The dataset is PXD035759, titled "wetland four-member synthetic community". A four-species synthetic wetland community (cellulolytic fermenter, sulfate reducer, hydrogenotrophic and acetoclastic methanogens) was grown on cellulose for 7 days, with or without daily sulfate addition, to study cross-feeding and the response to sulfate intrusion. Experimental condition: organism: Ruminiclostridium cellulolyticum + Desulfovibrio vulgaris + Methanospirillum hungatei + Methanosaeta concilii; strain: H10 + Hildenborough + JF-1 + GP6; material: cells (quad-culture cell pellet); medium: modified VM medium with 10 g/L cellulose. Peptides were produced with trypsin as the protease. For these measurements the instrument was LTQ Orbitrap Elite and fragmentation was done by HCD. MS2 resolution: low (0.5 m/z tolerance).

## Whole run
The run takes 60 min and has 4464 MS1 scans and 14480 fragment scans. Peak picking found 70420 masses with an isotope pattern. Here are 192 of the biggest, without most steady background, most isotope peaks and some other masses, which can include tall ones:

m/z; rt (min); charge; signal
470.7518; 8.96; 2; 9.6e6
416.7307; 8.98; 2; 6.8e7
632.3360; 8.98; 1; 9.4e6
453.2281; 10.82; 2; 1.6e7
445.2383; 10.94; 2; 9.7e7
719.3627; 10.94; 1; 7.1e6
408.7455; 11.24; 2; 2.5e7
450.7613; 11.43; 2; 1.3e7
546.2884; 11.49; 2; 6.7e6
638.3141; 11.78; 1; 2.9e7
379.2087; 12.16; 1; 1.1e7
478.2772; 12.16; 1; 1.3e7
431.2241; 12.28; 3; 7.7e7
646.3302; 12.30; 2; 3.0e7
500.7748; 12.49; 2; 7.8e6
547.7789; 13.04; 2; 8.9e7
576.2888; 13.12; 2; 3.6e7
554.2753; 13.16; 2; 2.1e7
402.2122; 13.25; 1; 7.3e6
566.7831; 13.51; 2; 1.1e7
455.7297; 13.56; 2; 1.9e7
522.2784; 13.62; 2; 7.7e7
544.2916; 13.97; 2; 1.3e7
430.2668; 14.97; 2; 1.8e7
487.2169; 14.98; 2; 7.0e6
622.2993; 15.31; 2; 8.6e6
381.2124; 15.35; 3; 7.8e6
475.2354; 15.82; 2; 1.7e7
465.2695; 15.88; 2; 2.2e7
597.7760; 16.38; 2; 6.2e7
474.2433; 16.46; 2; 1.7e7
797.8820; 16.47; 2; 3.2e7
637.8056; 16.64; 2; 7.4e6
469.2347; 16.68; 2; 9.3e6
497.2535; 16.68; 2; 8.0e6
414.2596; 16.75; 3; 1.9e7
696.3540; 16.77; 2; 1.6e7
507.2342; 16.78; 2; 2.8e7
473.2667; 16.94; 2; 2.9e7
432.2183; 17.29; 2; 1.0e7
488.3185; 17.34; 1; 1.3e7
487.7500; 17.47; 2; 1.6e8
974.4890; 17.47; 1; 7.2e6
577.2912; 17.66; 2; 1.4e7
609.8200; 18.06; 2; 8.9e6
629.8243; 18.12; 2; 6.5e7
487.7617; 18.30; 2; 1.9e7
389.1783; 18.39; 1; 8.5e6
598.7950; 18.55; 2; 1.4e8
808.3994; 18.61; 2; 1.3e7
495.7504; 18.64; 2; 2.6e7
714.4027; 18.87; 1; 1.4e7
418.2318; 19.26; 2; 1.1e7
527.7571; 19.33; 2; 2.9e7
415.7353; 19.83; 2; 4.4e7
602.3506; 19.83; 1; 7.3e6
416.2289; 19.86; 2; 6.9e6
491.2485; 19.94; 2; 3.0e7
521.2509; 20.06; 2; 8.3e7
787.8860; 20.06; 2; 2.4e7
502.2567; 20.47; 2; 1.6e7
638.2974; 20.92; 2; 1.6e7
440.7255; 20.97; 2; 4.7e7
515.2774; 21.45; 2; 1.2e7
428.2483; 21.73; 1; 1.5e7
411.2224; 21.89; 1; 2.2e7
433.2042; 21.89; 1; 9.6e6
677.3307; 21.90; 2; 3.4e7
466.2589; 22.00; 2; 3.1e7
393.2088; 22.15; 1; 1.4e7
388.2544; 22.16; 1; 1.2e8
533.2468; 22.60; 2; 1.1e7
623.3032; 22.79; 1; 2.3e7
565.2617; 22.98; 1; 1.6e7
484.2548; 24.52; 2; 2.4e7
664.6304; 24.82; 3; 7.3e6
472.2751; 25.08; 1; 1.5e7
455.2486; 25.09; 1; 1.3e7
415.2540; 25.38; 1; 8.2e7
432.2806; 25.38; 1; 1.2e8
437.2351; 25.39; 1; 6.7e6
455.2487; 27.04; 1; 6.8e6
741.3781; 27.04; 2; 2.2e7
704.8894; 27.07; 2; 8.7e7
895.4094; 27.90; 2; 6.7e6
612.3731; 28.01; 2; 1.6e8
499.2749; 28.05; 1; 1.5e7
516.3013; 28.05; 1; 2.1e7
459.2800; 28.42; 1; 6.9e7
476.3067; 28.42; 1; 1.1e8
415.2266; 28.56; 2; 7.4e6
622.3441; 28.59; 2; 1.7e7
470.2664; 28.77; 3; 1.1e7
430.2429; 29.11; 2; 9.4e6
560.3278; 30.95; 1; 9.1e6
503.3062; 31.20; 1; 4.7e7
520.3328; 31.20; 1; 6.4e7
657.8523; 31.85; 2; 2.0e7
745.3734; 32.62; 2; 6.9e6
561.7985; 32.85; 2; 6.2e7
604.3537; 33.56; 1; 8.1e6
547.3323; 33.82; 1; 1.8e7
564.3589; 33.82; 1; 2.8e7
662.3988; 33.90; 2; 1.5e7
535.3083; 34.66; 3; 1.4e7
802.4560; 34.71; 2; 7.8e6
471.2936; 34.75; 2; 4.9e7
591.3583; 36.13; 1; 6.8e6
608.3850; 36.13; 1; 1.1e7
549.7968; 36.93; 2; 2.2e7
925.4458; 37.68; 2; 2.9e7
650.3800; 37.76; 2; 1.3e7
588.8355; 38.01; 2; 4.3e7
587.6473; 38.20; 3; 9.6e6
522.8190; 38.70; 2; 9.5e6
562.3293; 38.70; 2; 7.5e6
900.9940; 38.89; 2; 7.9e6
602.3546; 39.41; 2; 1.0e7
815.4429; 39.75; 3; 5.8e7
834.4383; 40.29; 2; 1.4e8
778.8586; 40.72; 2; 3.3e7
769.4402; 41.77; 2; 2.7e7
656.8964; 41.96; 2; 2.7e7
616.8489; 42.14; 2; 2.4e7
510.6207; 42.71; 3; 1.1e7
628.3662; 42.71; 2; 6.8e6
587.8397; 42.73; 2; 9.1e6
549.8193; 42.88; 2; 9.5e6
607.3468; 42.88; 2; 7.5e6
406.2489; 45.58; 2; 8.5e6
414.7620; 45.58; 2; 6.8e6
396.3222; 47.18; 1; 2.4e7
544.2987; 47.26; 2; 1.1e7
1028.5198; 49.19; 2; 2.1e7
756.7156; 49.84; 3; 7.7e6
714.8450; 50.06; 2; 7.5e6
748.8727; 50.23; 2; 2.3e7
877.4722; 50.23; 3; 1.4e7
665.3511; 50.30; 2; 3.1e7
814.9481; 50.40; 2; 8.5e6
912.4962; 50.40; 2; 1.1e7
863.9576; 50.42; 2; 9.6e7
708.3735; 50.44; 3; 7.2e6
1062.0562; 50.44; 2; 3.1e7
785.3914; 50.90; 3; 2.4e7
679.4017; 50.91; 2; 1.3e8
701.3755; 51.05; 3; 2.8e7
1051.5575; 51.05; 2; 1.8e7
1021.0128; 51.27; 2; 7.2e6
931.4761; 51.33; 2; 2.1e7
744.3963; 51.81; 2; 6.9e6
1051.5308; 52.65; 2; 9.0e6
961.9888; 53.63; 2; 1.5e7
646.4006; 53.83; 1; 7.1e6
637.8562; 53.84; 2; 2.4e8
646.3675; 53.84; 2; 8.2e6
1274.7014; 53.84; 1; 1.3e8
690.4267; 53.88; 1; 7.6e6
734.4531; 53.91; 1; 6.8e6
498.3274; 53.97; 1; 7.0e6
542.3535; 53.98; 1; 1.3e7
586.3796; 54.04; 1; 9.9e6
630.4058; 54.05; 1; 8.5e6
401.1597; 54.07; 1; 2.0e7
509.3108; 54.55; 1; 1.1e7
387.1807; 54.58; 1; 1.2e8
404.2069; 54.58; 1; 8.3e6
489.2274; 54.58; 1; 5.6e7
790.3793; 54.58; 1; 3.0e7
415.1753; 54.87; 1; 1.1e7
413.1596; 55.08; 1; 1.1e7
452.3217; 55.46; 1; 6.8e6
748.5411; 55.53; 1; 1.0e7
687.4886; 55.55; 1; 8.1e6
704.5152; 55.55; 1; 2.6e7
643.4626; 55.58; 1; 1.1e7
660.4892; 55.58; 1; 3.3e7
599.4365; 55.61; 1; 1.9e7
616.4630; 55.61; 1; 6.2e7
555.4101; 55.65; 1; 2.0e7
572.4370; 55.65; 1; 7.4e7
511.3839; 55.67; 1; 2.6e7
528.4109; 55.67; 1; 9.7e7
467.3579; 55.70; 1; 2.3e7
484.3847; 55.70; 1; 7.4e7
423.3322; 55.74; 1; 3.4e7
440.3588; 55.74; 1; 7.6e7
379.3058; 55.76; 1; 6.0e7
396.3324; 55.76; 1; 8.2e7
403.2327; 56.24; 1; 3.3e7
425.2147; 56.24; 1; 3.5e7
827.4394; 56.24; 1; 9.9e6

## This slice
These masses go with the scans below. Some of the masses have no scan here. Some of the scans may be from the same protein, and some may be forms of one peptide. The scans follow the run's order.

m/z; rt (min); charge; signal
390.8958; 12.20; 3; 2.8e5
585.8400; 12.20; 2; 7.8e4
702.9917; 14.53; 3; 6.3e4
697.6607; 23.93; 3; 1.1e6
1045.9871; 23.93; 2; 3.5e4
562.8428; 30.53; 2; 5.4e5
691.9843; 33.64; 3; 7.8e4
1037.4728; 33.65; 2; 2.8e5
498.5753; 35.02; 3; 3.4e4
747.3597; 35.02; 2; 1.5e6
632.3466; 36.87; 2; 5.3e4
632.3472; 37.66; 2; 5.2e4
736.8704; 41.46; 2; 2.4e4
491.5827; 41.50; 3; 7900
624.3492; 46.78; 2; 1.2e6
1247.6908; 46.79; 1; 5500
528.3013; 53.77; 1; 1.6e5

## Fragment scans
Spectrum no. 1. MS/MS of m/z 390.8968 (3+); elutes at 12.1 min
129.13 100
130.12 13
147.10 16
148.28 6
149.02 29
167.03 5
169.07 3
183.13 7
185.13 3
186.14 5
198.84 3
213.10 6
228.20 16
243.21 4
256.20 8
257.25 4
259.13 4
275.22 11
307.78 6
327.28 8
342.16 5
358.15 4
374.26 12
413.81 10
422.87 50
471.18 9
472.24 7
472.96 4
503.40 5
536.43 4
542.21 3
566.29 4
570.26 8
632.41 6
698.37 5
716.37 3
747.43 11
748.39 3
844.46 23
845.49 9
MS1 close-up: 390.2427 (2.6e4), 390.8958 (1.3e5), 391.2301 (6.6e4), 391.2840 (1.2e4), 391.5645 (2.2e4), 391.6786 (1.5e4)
Peak identities: 129.13 y1-H2O, 147.10 y1, 228.20 b2, 275.22 y2, 327.28 b3, 374.26 y3, 413.81 y7-H2O++, 422.87 y7++, 503.40 y4, 536.43 y9++, 632.41 y5, 747.43 y6, 748.39 y6 isotope, 844.46 y7, 845.49 y7 isotope
Best hit: VKVPDEEVKK
Reliability: 99%
From: peptidylprolyl isomerase (Ccel_3089, B8I055)

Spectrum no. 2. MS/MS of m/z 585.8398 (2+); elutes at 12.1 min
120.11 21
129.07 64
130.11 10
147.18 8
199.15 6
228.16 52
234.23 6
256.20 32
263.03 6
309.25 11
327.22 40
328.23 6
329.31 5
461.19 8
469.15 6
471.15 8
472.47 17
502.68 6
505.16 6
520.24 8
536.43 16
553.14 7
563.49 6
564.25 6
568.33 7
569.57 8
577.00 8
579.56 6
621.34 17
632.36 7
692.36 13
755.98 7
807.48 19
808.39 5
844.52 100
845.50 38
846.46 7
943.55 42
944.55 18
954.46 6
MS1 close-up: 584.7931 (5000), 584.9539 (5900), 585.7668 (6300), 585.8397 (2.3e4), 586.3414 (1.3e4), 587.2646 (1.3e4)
Same neutral mass as scan 1, in a different charge state and at about the same time. The peaks in common include scan 1's b2, b3, y1, y5, y7 and y9++.
Peak identities: 129.07 y1-H2O, 147.18 y1, 228.16 b2, 309.25 b3-H2O, 327.22 b3, 472.47 y8++, 536.43 y9++, 577.00 precursor-H2O++, 632.36 y5, 844.52 y7, 845.50 y7 isotope, 943.55 y8, 944.55 y8 isotope
Best hit: VKVPDEEVKK
Reliability: 99%
From: peptidylprolyl isomerase (Ccel_3089, B8I055)

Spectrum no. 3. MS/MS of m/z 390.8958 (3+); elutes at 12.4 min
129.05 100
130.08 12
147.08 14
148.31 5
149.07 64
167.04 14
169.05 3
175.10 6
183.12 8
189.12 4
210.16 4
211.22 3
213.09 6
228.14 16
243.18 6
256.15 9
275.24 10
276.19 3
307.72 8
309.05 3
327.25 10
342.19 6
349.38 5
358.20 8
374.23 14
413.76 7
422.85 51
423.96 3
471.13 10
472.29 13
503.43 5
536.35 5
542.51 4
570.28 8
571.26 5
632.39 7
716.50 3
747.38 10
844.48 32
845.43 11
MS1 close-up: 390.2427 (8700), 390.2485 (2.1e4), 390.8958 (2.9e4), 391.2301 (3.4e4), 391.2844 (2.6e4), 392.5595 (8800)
Same neutral mass as scan 2, at another charge and at about the same time. The peaks in common include that scan's b2, b3, y1, y5, y7, y8++ and y9++.
Peak identities: 129.05 y1-H2O, 147.08 y1, 210.16 b2-H2O, 228.14 b2, 275.24 y2, 307.72 y5-H2O++, 327.25 b3, 358.20 y9+++, 374.23 y3, 413.76 y7-H2O++, 422.85 y7++, 472.29 y8++, 503.43 y4, 536.35 y9++, 632.39 y5, 747.38 y6, 844.48 y7, 845.43 y7 isotope
Best hit: VKVPDEEVKK
Reliability: 99%
From: peptidylprolyl isomerase (Ccel_3089, B8I055)

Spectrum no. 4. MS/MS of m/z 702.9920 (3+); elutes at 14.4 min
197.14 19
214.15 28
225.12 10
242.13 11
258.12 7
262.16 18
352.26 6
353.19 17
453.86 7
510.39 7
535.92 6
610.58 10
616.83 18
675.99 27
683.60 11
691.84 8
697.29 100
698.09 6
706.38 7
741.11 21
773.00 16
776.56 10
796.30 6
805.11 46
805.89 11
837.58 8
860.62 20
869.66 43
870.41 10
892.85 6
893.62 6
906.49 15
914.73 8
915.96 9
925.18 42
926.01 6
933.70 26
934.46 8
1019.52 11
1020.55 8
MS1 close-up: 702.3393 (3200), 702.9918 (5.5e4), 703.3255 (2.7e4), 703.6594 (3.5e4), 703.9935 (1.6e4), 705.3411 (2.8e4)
Peak identities: 214.15 a2, 225.12 b2-NH3, 242.13 b2, 262.16 y2, 352.26 b3-H2O, 353.19 b3-NH3, 453.86 y8++, 510.39 y9++, 535.92 b10-H2O++, 683.60 y12++, 697.29 precursor-H2O+++, 706.38 y6, 741.11 y13++, 776.56 y14++, 805.11 y15++, 860.62 y16-H2O++, 869.66 y16++, 906.49 y8, 933.70 y17++, 1019.52 y9, 1020.55 y9 isotope
Best hit: QIQEGADM(ox)QALAEKNSDDK
Reliability: 99%
From: peptidylprolyl isomerase (Ccel_3089, B8I055)

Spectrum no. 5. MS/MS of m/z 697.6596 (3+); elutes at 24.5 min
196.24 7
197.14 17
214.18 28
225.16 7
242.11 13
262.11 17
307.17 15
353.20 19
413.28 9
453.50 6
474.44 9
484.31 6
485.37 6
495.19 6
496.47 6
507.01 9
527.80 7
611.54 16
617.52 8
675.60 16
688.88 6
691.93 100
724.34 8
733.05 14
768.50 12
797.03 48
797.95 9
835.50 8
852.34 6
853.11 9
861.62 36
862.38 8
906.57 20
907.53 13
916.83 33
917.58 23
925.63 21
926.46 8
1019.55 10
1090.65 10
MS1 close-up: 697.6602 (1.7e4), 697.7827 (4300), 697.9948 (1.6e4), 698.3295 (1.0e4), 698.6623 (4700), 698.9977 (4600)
Compared with scan 4, this peptide measures about 16.00 Da lighter. Recurring here: scan 4's b2, y2 and y9. Moved by the same mass, divided by the ion's charge: that scan's y12++ to 675.60, y13++ to 733.05, y14++ to 768.50, y15++ to 797.03, y16++ to 861.62.
Peak identities: 214.18 a2, 225.16 b2-NH3, 242.11 b2, 262.11 y2, 353.20 b3-NH3, 527.80 b10-H2O++, 617.52 y17+++, 675.60 y12++, 691.93 precursor-H2O+++, 733.05 y13++, 768.50 y14++, 797.03 y15++, 835.50 y7, 852.34 y16-H2O++, 861.62 y16++, 906.57 y8 or b17-H2O++, 916.83 y17-H2O++ or y17-NH3++, 925.63 y17++, 1019.55 y9, 1090.65 y10
Best hit: QIQEGADMQALAEKNSDDK
Reliability: 99%
From: peptidylprolyl isomerase (Ccel_3089, B8I055)

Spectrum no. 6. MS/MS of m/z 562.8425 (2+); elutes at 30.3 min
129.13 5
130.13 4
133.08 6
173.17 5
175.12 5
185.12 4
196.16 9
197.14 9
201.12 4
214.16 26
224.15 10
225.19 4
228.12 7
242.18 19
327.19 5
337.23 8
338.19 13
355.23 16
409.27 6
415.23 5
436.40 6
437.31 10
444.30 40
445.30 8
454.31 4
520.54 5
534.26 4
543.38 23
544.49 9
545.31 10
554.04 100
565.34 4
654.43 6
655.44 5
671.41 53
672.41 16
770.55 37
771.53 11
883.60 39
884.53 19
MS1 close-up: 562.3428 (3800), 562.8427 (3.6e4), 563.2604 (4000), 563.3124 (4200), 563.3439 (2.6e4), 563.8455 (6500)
Peak identities: 175.12 y1, 214.16 a2, 224.15 b2-H2O, 228.12 y2-H2O, 242.18 b2, 337.23 b3-H2O, 338.19 b3-NH3, 355.23 b3, 436.40 b4-H2O, 437.31 b4-NH3, 444.30 y4, 445.30 y4 isotope, 454.31 b4, 543.38 y5, 544.49 y5 isotope, 554.04 precursor-H2O++, 565.34 b5-NH3, 654.43 y6-NH3, 671.41 y6, 672.41 y6 isotope, 770.55 y7, 771.53 y7 isotope, 883.60 y8, 884.53 y8 isotope
Best hit: QLLVQVPTAR
Reliability: 99%
From: Methyl-coenzyme M reductase subunit beta (mcrB, F4BXY4, Methanothrix soehngenii)

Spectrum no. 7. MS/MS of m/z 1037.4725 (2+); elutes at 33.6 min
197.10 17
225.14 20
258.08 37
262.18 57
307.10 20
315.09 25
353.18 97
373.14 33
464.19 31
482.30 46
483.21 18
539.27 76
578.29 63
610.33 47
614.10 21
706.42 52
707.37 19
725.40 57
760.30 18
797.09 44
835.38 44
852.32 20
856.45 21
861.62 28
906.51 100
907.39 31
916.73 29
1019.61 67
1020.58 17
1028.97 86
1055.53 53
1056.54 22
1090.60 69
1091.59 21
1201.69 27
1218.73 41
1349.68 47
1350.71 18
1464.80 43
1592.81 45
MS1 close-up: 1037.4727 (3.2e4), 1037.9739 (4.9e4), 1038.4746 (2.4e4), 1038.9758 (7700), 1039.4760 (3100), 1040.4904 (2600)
Against scan 5, this peptide measures about 17.03 Da lighter. Shared peaks include scan 5's y2, y7, y9, y10, y15++ and y16++. Shifted by that mass: scan 5's b2 to 225.14.
Peak identities: 197.10 a2, 225.14 b2, 262.18 y2, 353.18 b3, 464.19 y4, 482.30 b4, 483.21 b4 isotope, 539.27 b5, 578.29 y5, 610.33 b6, 706.42 y6, 725.40 b7, 797.09 y15++, 835.38 y7, 856.45 b8, 861.62 y16++, 906.51 y8, 907.39 y8 isotope, 916.73 y17-H2O++, 1019.61 y9, 1020.58 y9 isotope, 1055.53 b10, 1056.54 b10 isotope, 1090.60 y10, 1091.59 y10 isotope, 1201.69 y11-NH3, 1218.73 y11, 1349.68 y12, 1464.80 y13, 1592.81 y15
Best hit: (pyro)-QIQEGADMQALAEKNSDDK
Reliability: 99%
From: peptidylprolyl isomerase (Ccel_3089, B8I055)

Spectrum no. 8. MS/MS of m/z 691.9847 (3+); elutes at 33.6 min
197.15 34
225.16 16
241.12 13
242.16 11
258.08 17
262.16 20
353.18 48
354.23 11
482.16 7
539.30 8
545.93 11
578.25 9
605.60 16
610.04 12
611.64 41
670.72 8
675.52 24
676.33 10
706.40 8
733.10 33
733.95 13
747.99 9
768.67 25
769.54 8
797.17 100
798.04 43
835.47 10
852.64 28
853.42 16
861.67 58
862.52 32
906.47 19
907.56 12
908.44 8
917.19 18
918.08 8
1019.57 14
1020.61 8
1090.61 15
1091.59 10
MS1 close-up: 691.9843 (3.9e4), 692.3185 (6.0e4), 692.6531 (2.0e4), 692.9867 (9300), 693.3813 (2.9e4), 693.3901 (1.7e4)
Same neutral mass as scan 7, in a different charge state and at about the same time. Shared peaks include that scan's y5, y6, y7, y8, y9, y10, y15++ and y16++.
Peak identities: 197.15 a2, 225.16 b2, 262.16 y2, 353.18 b3, 354.23 b3 isotope, 482.16 b4, 539.30 b5, 545.93 y10++, 578.25 y5, 610.04 y11++, 611.64 b12-H2O++ or y17-H2O+++, 675.52 y12++, 706.40 y6, 733.10 y13++, 768.67 y14++, 797.17 y15++, 835.47 y7, 852.64 y16-H2O++, 861.67 y16++, 906.47 y8, 907.56 y8 isotope, 1019.57 y9, 1020.61 y9 isotope, 1090.61 y10, 1091.59 y10 isotope
Best hit: (pyro)-QIQEGADMQALAEKNSDDK
Reliability: 99%
From: peptidylprolyl isomerase (Ccel_3089, B8I055)

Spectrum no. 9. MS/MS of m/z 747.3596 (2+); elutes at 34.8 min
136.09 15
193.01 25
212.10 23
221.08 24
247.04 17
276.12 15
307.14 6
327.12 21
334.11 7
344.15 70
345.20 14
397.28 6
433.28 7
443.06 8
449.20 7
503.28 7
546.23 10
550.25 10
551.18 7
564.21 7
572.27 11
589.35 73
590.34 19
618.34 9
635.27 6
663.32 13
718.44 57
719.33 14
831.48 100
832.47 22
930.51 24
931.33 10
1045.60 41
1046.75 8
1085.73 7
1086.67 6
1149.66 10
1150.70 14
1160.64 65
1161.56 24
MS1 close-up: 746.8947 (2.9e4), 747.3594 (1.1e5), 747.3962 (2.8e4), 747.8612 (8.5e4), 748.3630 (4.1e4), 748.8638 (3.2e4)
Peak identities: 136.09 immonium Y, 193.01 a2, 221.08 b2, 276.12 y2, 334.11 b3, 449.20 b4, 546.23 b5-H2O, 564.21 b5, 589.35 y5, 590.34 y5 isotope, 635.27 a6, 663.32 b6, 718.44 y6, 719.33 y6 isotope, 831.48 y7, 832.47 y7 isotope, 930.51 y8, 931.33 y8 isotope, 1045.60 y9, 1046.75 y9 isotope, 1160.64 y10, 1161.56 y10 isotope
Best hit: GYIDDVIEPSETR
Reliability: 99%
From: Carboxyl transferase (Ccel_1738, B8I2U6)

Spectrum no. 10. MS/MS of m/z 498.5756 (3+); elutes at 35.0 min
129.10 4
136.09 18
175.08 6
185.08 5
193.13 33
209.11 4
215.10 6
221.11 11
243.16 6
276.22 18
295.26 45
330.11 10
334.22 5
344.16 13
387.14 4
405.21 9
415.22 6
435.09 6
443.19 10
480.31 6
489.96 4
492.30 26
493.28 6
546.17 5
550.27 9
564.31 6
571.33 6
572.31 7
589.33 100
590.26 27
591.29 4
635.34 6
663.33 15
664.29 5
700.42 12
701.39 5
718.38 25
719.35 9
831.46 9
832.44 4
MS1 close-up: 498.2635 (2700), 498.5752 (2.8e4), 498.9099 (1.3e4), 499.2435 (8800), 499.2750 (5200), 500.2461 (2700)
Same neutral mass as scan 9, at another charge and at about the same time. Shared peaks include scan 9's b2, b3, b5, b6, y2, y5, y6 and y7.
Peak identities: 136.09 immonium Y, 175.08 y1, 193.13 a2, 221.11 b2, 276.22 y2, 295.26 y5++, 334.22 b3, 387.14 y3-H2O, 405.21 y3, 492.30 y4, 493.28 y4 isotope, 546.17 b5-H2O, 564.31 b5, 571.33 y5-H2O, 589.33 y5, 590.26 y5 isotope, 663.33 b6, 664.29 b6 isotope, 718.38 y6, 719.35 y6 isotope, 831.46 y7, 832.44 y7 isotope
Best hit: GYIDDVIEPSETR
Reliability: 99%
From: Carboxyl transferase (Ccel_1738, B8I2U6)

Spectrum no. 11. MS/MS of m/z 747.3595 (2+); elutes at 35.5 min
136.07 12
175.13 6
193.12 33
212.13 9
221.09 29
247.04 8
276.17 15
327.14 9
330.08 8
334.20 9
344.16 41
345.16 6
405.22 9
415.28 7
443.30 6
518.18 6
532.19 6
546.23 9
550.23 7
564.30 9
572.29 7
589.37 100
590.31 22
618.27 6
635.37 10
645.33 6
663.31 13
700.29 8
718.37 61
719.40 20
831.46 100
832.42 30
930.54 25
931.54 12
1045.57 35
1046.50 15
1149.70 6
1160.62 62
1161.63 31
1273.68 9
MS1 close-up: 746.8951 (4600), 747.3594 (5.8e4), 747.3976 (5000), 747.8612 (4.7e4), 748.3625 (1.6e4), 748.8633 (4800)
Same precursor as scan 9. Recurring here: that scan's b6, y2, y5, y6, y7, y8, y9 and y10.
Peak identities: 136.07 immonium Y, 175.13 y1, 193.12 a2, 221.09 b2, 276.17 y2, 334.20 b3, 405.22 y3, 546.23 b5-H2O, 564.30 b5, 572.29 y5-NH3, 589.37 y5, 590.31 y5 isotope, 635.37 a6, 645.33 b6-H2O, 663.31 b6, 700.29 y6-H2O, 718.37 y6, 719.40 y6 isotope, 831.46 y7, 832.42 y7 isotope, 930.54 y8, 931.54 y8 isotope, 1045.57 y9, 1046.50 y9 isotope, 1160.62 y10, 1161.63 y10 isotope, 1273.68 y11
Best hit: GYIDDVIEPSETR
Reliability: 99%
From: Carboxyl transferase (Ccel_1738, B8I2U6)

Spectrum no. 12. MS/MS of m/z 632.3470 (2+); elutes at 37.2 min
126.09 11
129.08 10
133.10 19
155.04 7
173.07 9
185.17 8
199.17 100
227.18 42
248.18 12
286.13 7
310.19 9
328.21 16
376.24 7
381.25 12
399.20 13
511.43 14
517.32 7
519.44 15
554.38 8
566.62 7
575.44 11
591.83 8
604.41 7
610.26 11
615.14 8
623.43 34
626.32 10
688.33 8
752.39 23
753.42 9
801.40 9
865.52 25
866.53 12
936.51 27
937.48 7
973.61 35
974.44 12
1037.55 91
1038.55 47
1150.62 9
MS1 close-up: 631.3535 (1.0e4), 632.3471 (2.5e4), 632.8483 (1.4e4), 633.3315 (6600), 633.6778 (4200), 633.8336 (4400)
Peak identities: 129.08 y1-H2O, 199.17 a2, 227.18 b2, 248.18 y2, 310.19 b3-H2O, 328.21 b3, 381.25 b4-H2O, 399.20 b4, 519.44 y9++, 752.39 y6, 753.42 y6 isotope, 865.52 y7, 866.53 y7 isotope, 936.51 y8, 937.48 y8 isotope, 1037.55 y9, 1038.55 y9 isotope, 1150.62 y10
Best hit: IITALEM(ox)LDTK
Reliability: 99%
From: Carboxyl transferase (Ccel_1738, B8I2U6)

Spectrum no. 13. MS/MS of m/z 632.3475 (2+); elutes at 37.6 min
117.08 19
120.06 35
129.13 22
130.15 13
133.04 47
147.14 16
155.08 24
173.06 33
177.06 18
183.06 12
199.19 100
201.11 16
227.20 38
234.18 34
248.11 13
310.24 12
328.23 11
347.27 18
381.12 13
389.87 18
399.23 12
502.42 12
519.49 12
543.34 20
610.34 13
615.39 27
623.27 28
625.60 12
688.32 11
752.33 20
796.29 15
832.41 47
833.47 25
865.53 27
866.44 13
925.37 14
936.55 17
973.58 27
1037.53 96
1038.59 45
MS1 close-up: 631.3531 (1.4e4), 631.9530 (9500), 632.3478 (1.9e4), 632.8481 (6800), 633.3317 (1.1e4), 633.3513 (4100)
The same precursor as scan 12 and at about the same time. The peaks in common include scan 12's b3, b4, y2, y6, y7, y8, y9 and y9++.
Peak identities: 129.13 y1-H2O, 147.14 y1, 199.19 a2, 227.20 b2, 248.11 y2, 310.24 b3-H2O, 328.23 b3, 399.23 b4, 519.49 y9++, 752.33 y6, 865.53 y7, 866.44 y7 isotope, 936.55 y8, 1037.53 y9, 1038.59 y9 isotope
Best hit: IITALEM(ox)LDTK
Reliability: 99%
From: Carboxyl transferase (Ccel_1738, B8I2U6)

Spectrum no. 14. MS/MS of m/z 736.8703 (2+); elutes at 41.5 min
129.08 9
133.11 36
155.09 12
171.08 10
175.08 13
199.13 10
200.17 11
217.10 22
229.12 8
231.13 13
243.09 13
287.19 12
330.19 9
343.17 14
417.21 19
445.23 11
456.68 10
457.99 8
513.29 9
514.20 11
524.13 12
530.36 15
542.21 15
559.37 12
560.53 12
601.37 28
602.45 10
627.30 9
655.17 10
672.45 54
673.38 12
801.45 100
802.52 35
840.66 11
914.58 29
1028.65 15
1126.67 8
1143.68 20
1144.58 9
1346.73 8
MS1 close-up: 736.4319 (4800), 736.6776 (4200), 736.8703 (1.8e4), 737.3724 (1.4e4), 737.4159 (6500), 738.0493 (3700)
Peak identities: 175.08 y1, 199.13 b2-H2O, 217.10 b2, 330.19 b3, 417.21 y3 or a4, 445.23 b4, 457.99 y8++, 513.29 y4-NH3, 530.36 y4, 542.21 b5-NH3, 559.37 b5, 601.37 y5, 602.45 y5 isotope, 672.45 y6, 673.38 y6 isotope, 801.45 y7, 802.52 y7 isotope, 914.58 y8, 1028.65 y9, 1126.67 y10-NH3, 1143.68 y10, 1144.58 y10 isotope
Best hit: TDLDNIEAAINQR
Reliability: 99%
From: peptidylprolyl isomerase (Ccel_3089, B8I055)

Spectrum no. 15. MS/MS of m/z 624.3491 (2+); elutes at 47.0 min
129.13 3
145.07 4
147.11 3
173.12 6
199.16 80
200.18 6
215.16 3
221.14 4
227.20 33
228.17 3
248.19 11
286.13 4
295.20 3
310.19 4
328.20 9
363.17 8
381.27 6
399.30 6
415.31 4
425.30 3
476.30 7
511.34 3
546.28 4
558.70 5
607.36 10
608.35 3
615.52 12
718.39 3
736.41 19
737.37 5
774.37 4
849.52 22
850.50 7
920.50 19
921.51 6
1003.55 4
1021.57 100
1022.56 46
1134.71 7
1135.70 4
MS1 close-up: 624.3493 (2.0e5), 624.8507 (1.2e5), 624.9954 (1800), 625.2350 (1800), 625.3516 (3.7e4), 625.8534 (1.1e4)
Relative to scan 12, this peptide measures about 16.00 Da lighter. Recurring here: scan 12's b2, b3, b4 and y2. Shifted by that mass, divided by the ion's charge: scan 12's y6 to 736.41, y7 to 849.52, y8 to 920.50, y9 to 1021.57, y9++ to 511.34.
Peak identities: 129.13 y1-H2O, 147.11 y1, 199.16 a2, 227.20 b2, 248.19 y2, 295.20 y5-H2O++, 310.19 b3-H2O, 328.20 b3, 363.17 y3, 381.27 b4-H2O, 399.30 b4, 425.30 y7++, 476.30 y4, 511.34 y9++, 607.36 y5, 608.35 y5 isotope, 615.52 precursor-H2O++, 718.39 y6-H2O, 736.41 y6, 737.37 y6 isotope, 849.52 y7, 850.50 y7 isotope, 920.50 y8, 921.51 y8 isotope, 1003.55 y9-H2O, 1021.57 y9, 1022.56 y9 isotope, 1134.71 y10, 1135.70 y10 isotope
Best hit: IITALEMLDTK
Reliability: 99%
From: Carboxyl transferase (Ccel_1738, B8I2U6)

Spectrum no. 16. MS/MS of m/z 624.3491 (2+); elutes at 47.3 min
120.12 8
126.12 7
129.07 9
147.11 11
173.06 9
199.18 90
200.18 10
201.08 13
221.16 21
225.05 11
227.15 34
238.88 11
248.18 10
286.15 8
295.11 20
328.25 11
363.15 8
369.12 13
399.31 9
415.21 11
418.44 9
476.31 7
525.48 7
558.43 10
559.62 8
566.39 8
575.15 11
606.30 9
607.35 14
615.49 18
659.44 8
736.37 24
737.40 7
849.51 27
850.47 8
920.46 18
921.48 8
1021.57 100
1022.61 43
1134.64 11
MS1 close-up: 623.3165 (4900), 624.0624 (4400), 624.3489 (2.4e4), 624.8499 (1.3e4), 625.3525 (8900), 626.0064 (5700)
Same precursor as scan 15 and at about the same time. Shared peaks include scan 15's y3, y4, y5, y6, y7, y8, y9 and y10.
Peak identities: 129.07 y1-H2O, 147.11 y1, 199.18 a2, 227.15 b2, 248.18 y2, 328.25 b3, 363.15 y3, 399.31 b4, 476.31 y4, 607.35 y5, 615.49 precursor-H2O++, 736.37 y6, 737.40 y6 isotope, 849.51 y7, 850.47 y7 isotope, 920.46 y8, 921.48 y8 isotope, 1021.57 y9, 1022.61 y9 isotope, 1134.64 y10
Best hit: IITALEMLDTK
Reliability: 99%
From: Carboxyl transferase (Ccel_1738, B8I2U6)

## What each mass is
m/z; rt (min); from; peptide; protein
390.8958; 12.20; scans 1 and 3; VKVPDEEVKK; peptidylprolyl isomerase (B8I055)
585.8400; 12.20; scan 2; VKVPDEEVKK; peptidylprolyl isomerase (B8I055)
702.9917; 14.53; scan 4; QIQEGADM(ox)QALAEKNSDDK; peptidylprolyl isomerase (B8I055)
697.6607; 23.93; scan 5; QIQEGADMQALAEKNSDDK; peptidylprolyl isomerase (B8I055)
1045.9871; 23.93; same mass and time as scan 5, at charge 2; QIQEGADMQALAEKNSDDK; peptidylprolyl isomerase (B8I055)
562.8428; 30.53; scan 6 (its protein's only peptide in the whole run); QLLVQVPTAR; mcrB (rests on one peptide)
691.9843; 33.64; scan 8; (pyro)-QIQEGADMQALAEKNSDDK; peptidylprolyl isomerase (B8I055)
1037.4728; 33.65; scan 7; (pyro)-QIQEGADMQALAEKNSDDK; peptidylprolyl isomerase (B8I055)
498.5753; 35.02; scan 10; GYIDDVIEPSETR; Carboxyl transferase (B8I2U6)
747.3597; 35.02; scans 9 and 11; GYIDDVIEPSETR; Carboxyl transferase (B8I2U6)
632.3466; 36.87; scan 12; IITALEM(ox)LDTK; Carboxyl transferase (B8I2U6)
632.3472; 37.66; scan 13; IITALEM(ox)LDTK; Carboxyl transferase (B8I2U6)
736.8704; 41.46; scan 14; TDLDNIEAAINQR; peptidylprolyl isomerase (B8I055)
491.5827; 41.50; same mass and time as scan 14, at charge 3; TDLDNIEAAINQR; peptidylprolyl isomerase (B8I055)
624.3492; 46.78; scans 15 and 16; IITALEMLDTK; Carboxyl transferase (B8I2U6)
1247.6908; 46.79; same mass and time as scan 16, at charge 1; IITALEMLDTK; Carboxyl transferase (B8I2U6)
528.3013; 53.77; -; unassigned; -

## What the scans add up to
- Scans 1, 2, 3, 4, 5, 7, 8 and 14: 3 peptides of peptidylprolyl isomerase (Ccel_3089, B8I055). These scans cover residues 121-133, 180-189 and 237-255 of its 363 residues.
- Scans 9, 10, 11, 12, 13, 15 and 16: 2 peptides of Carboxyl transferase (Ccel_1738, B8I2U6). These scans cover residues 477-489 and 492-502 of its 516 residues.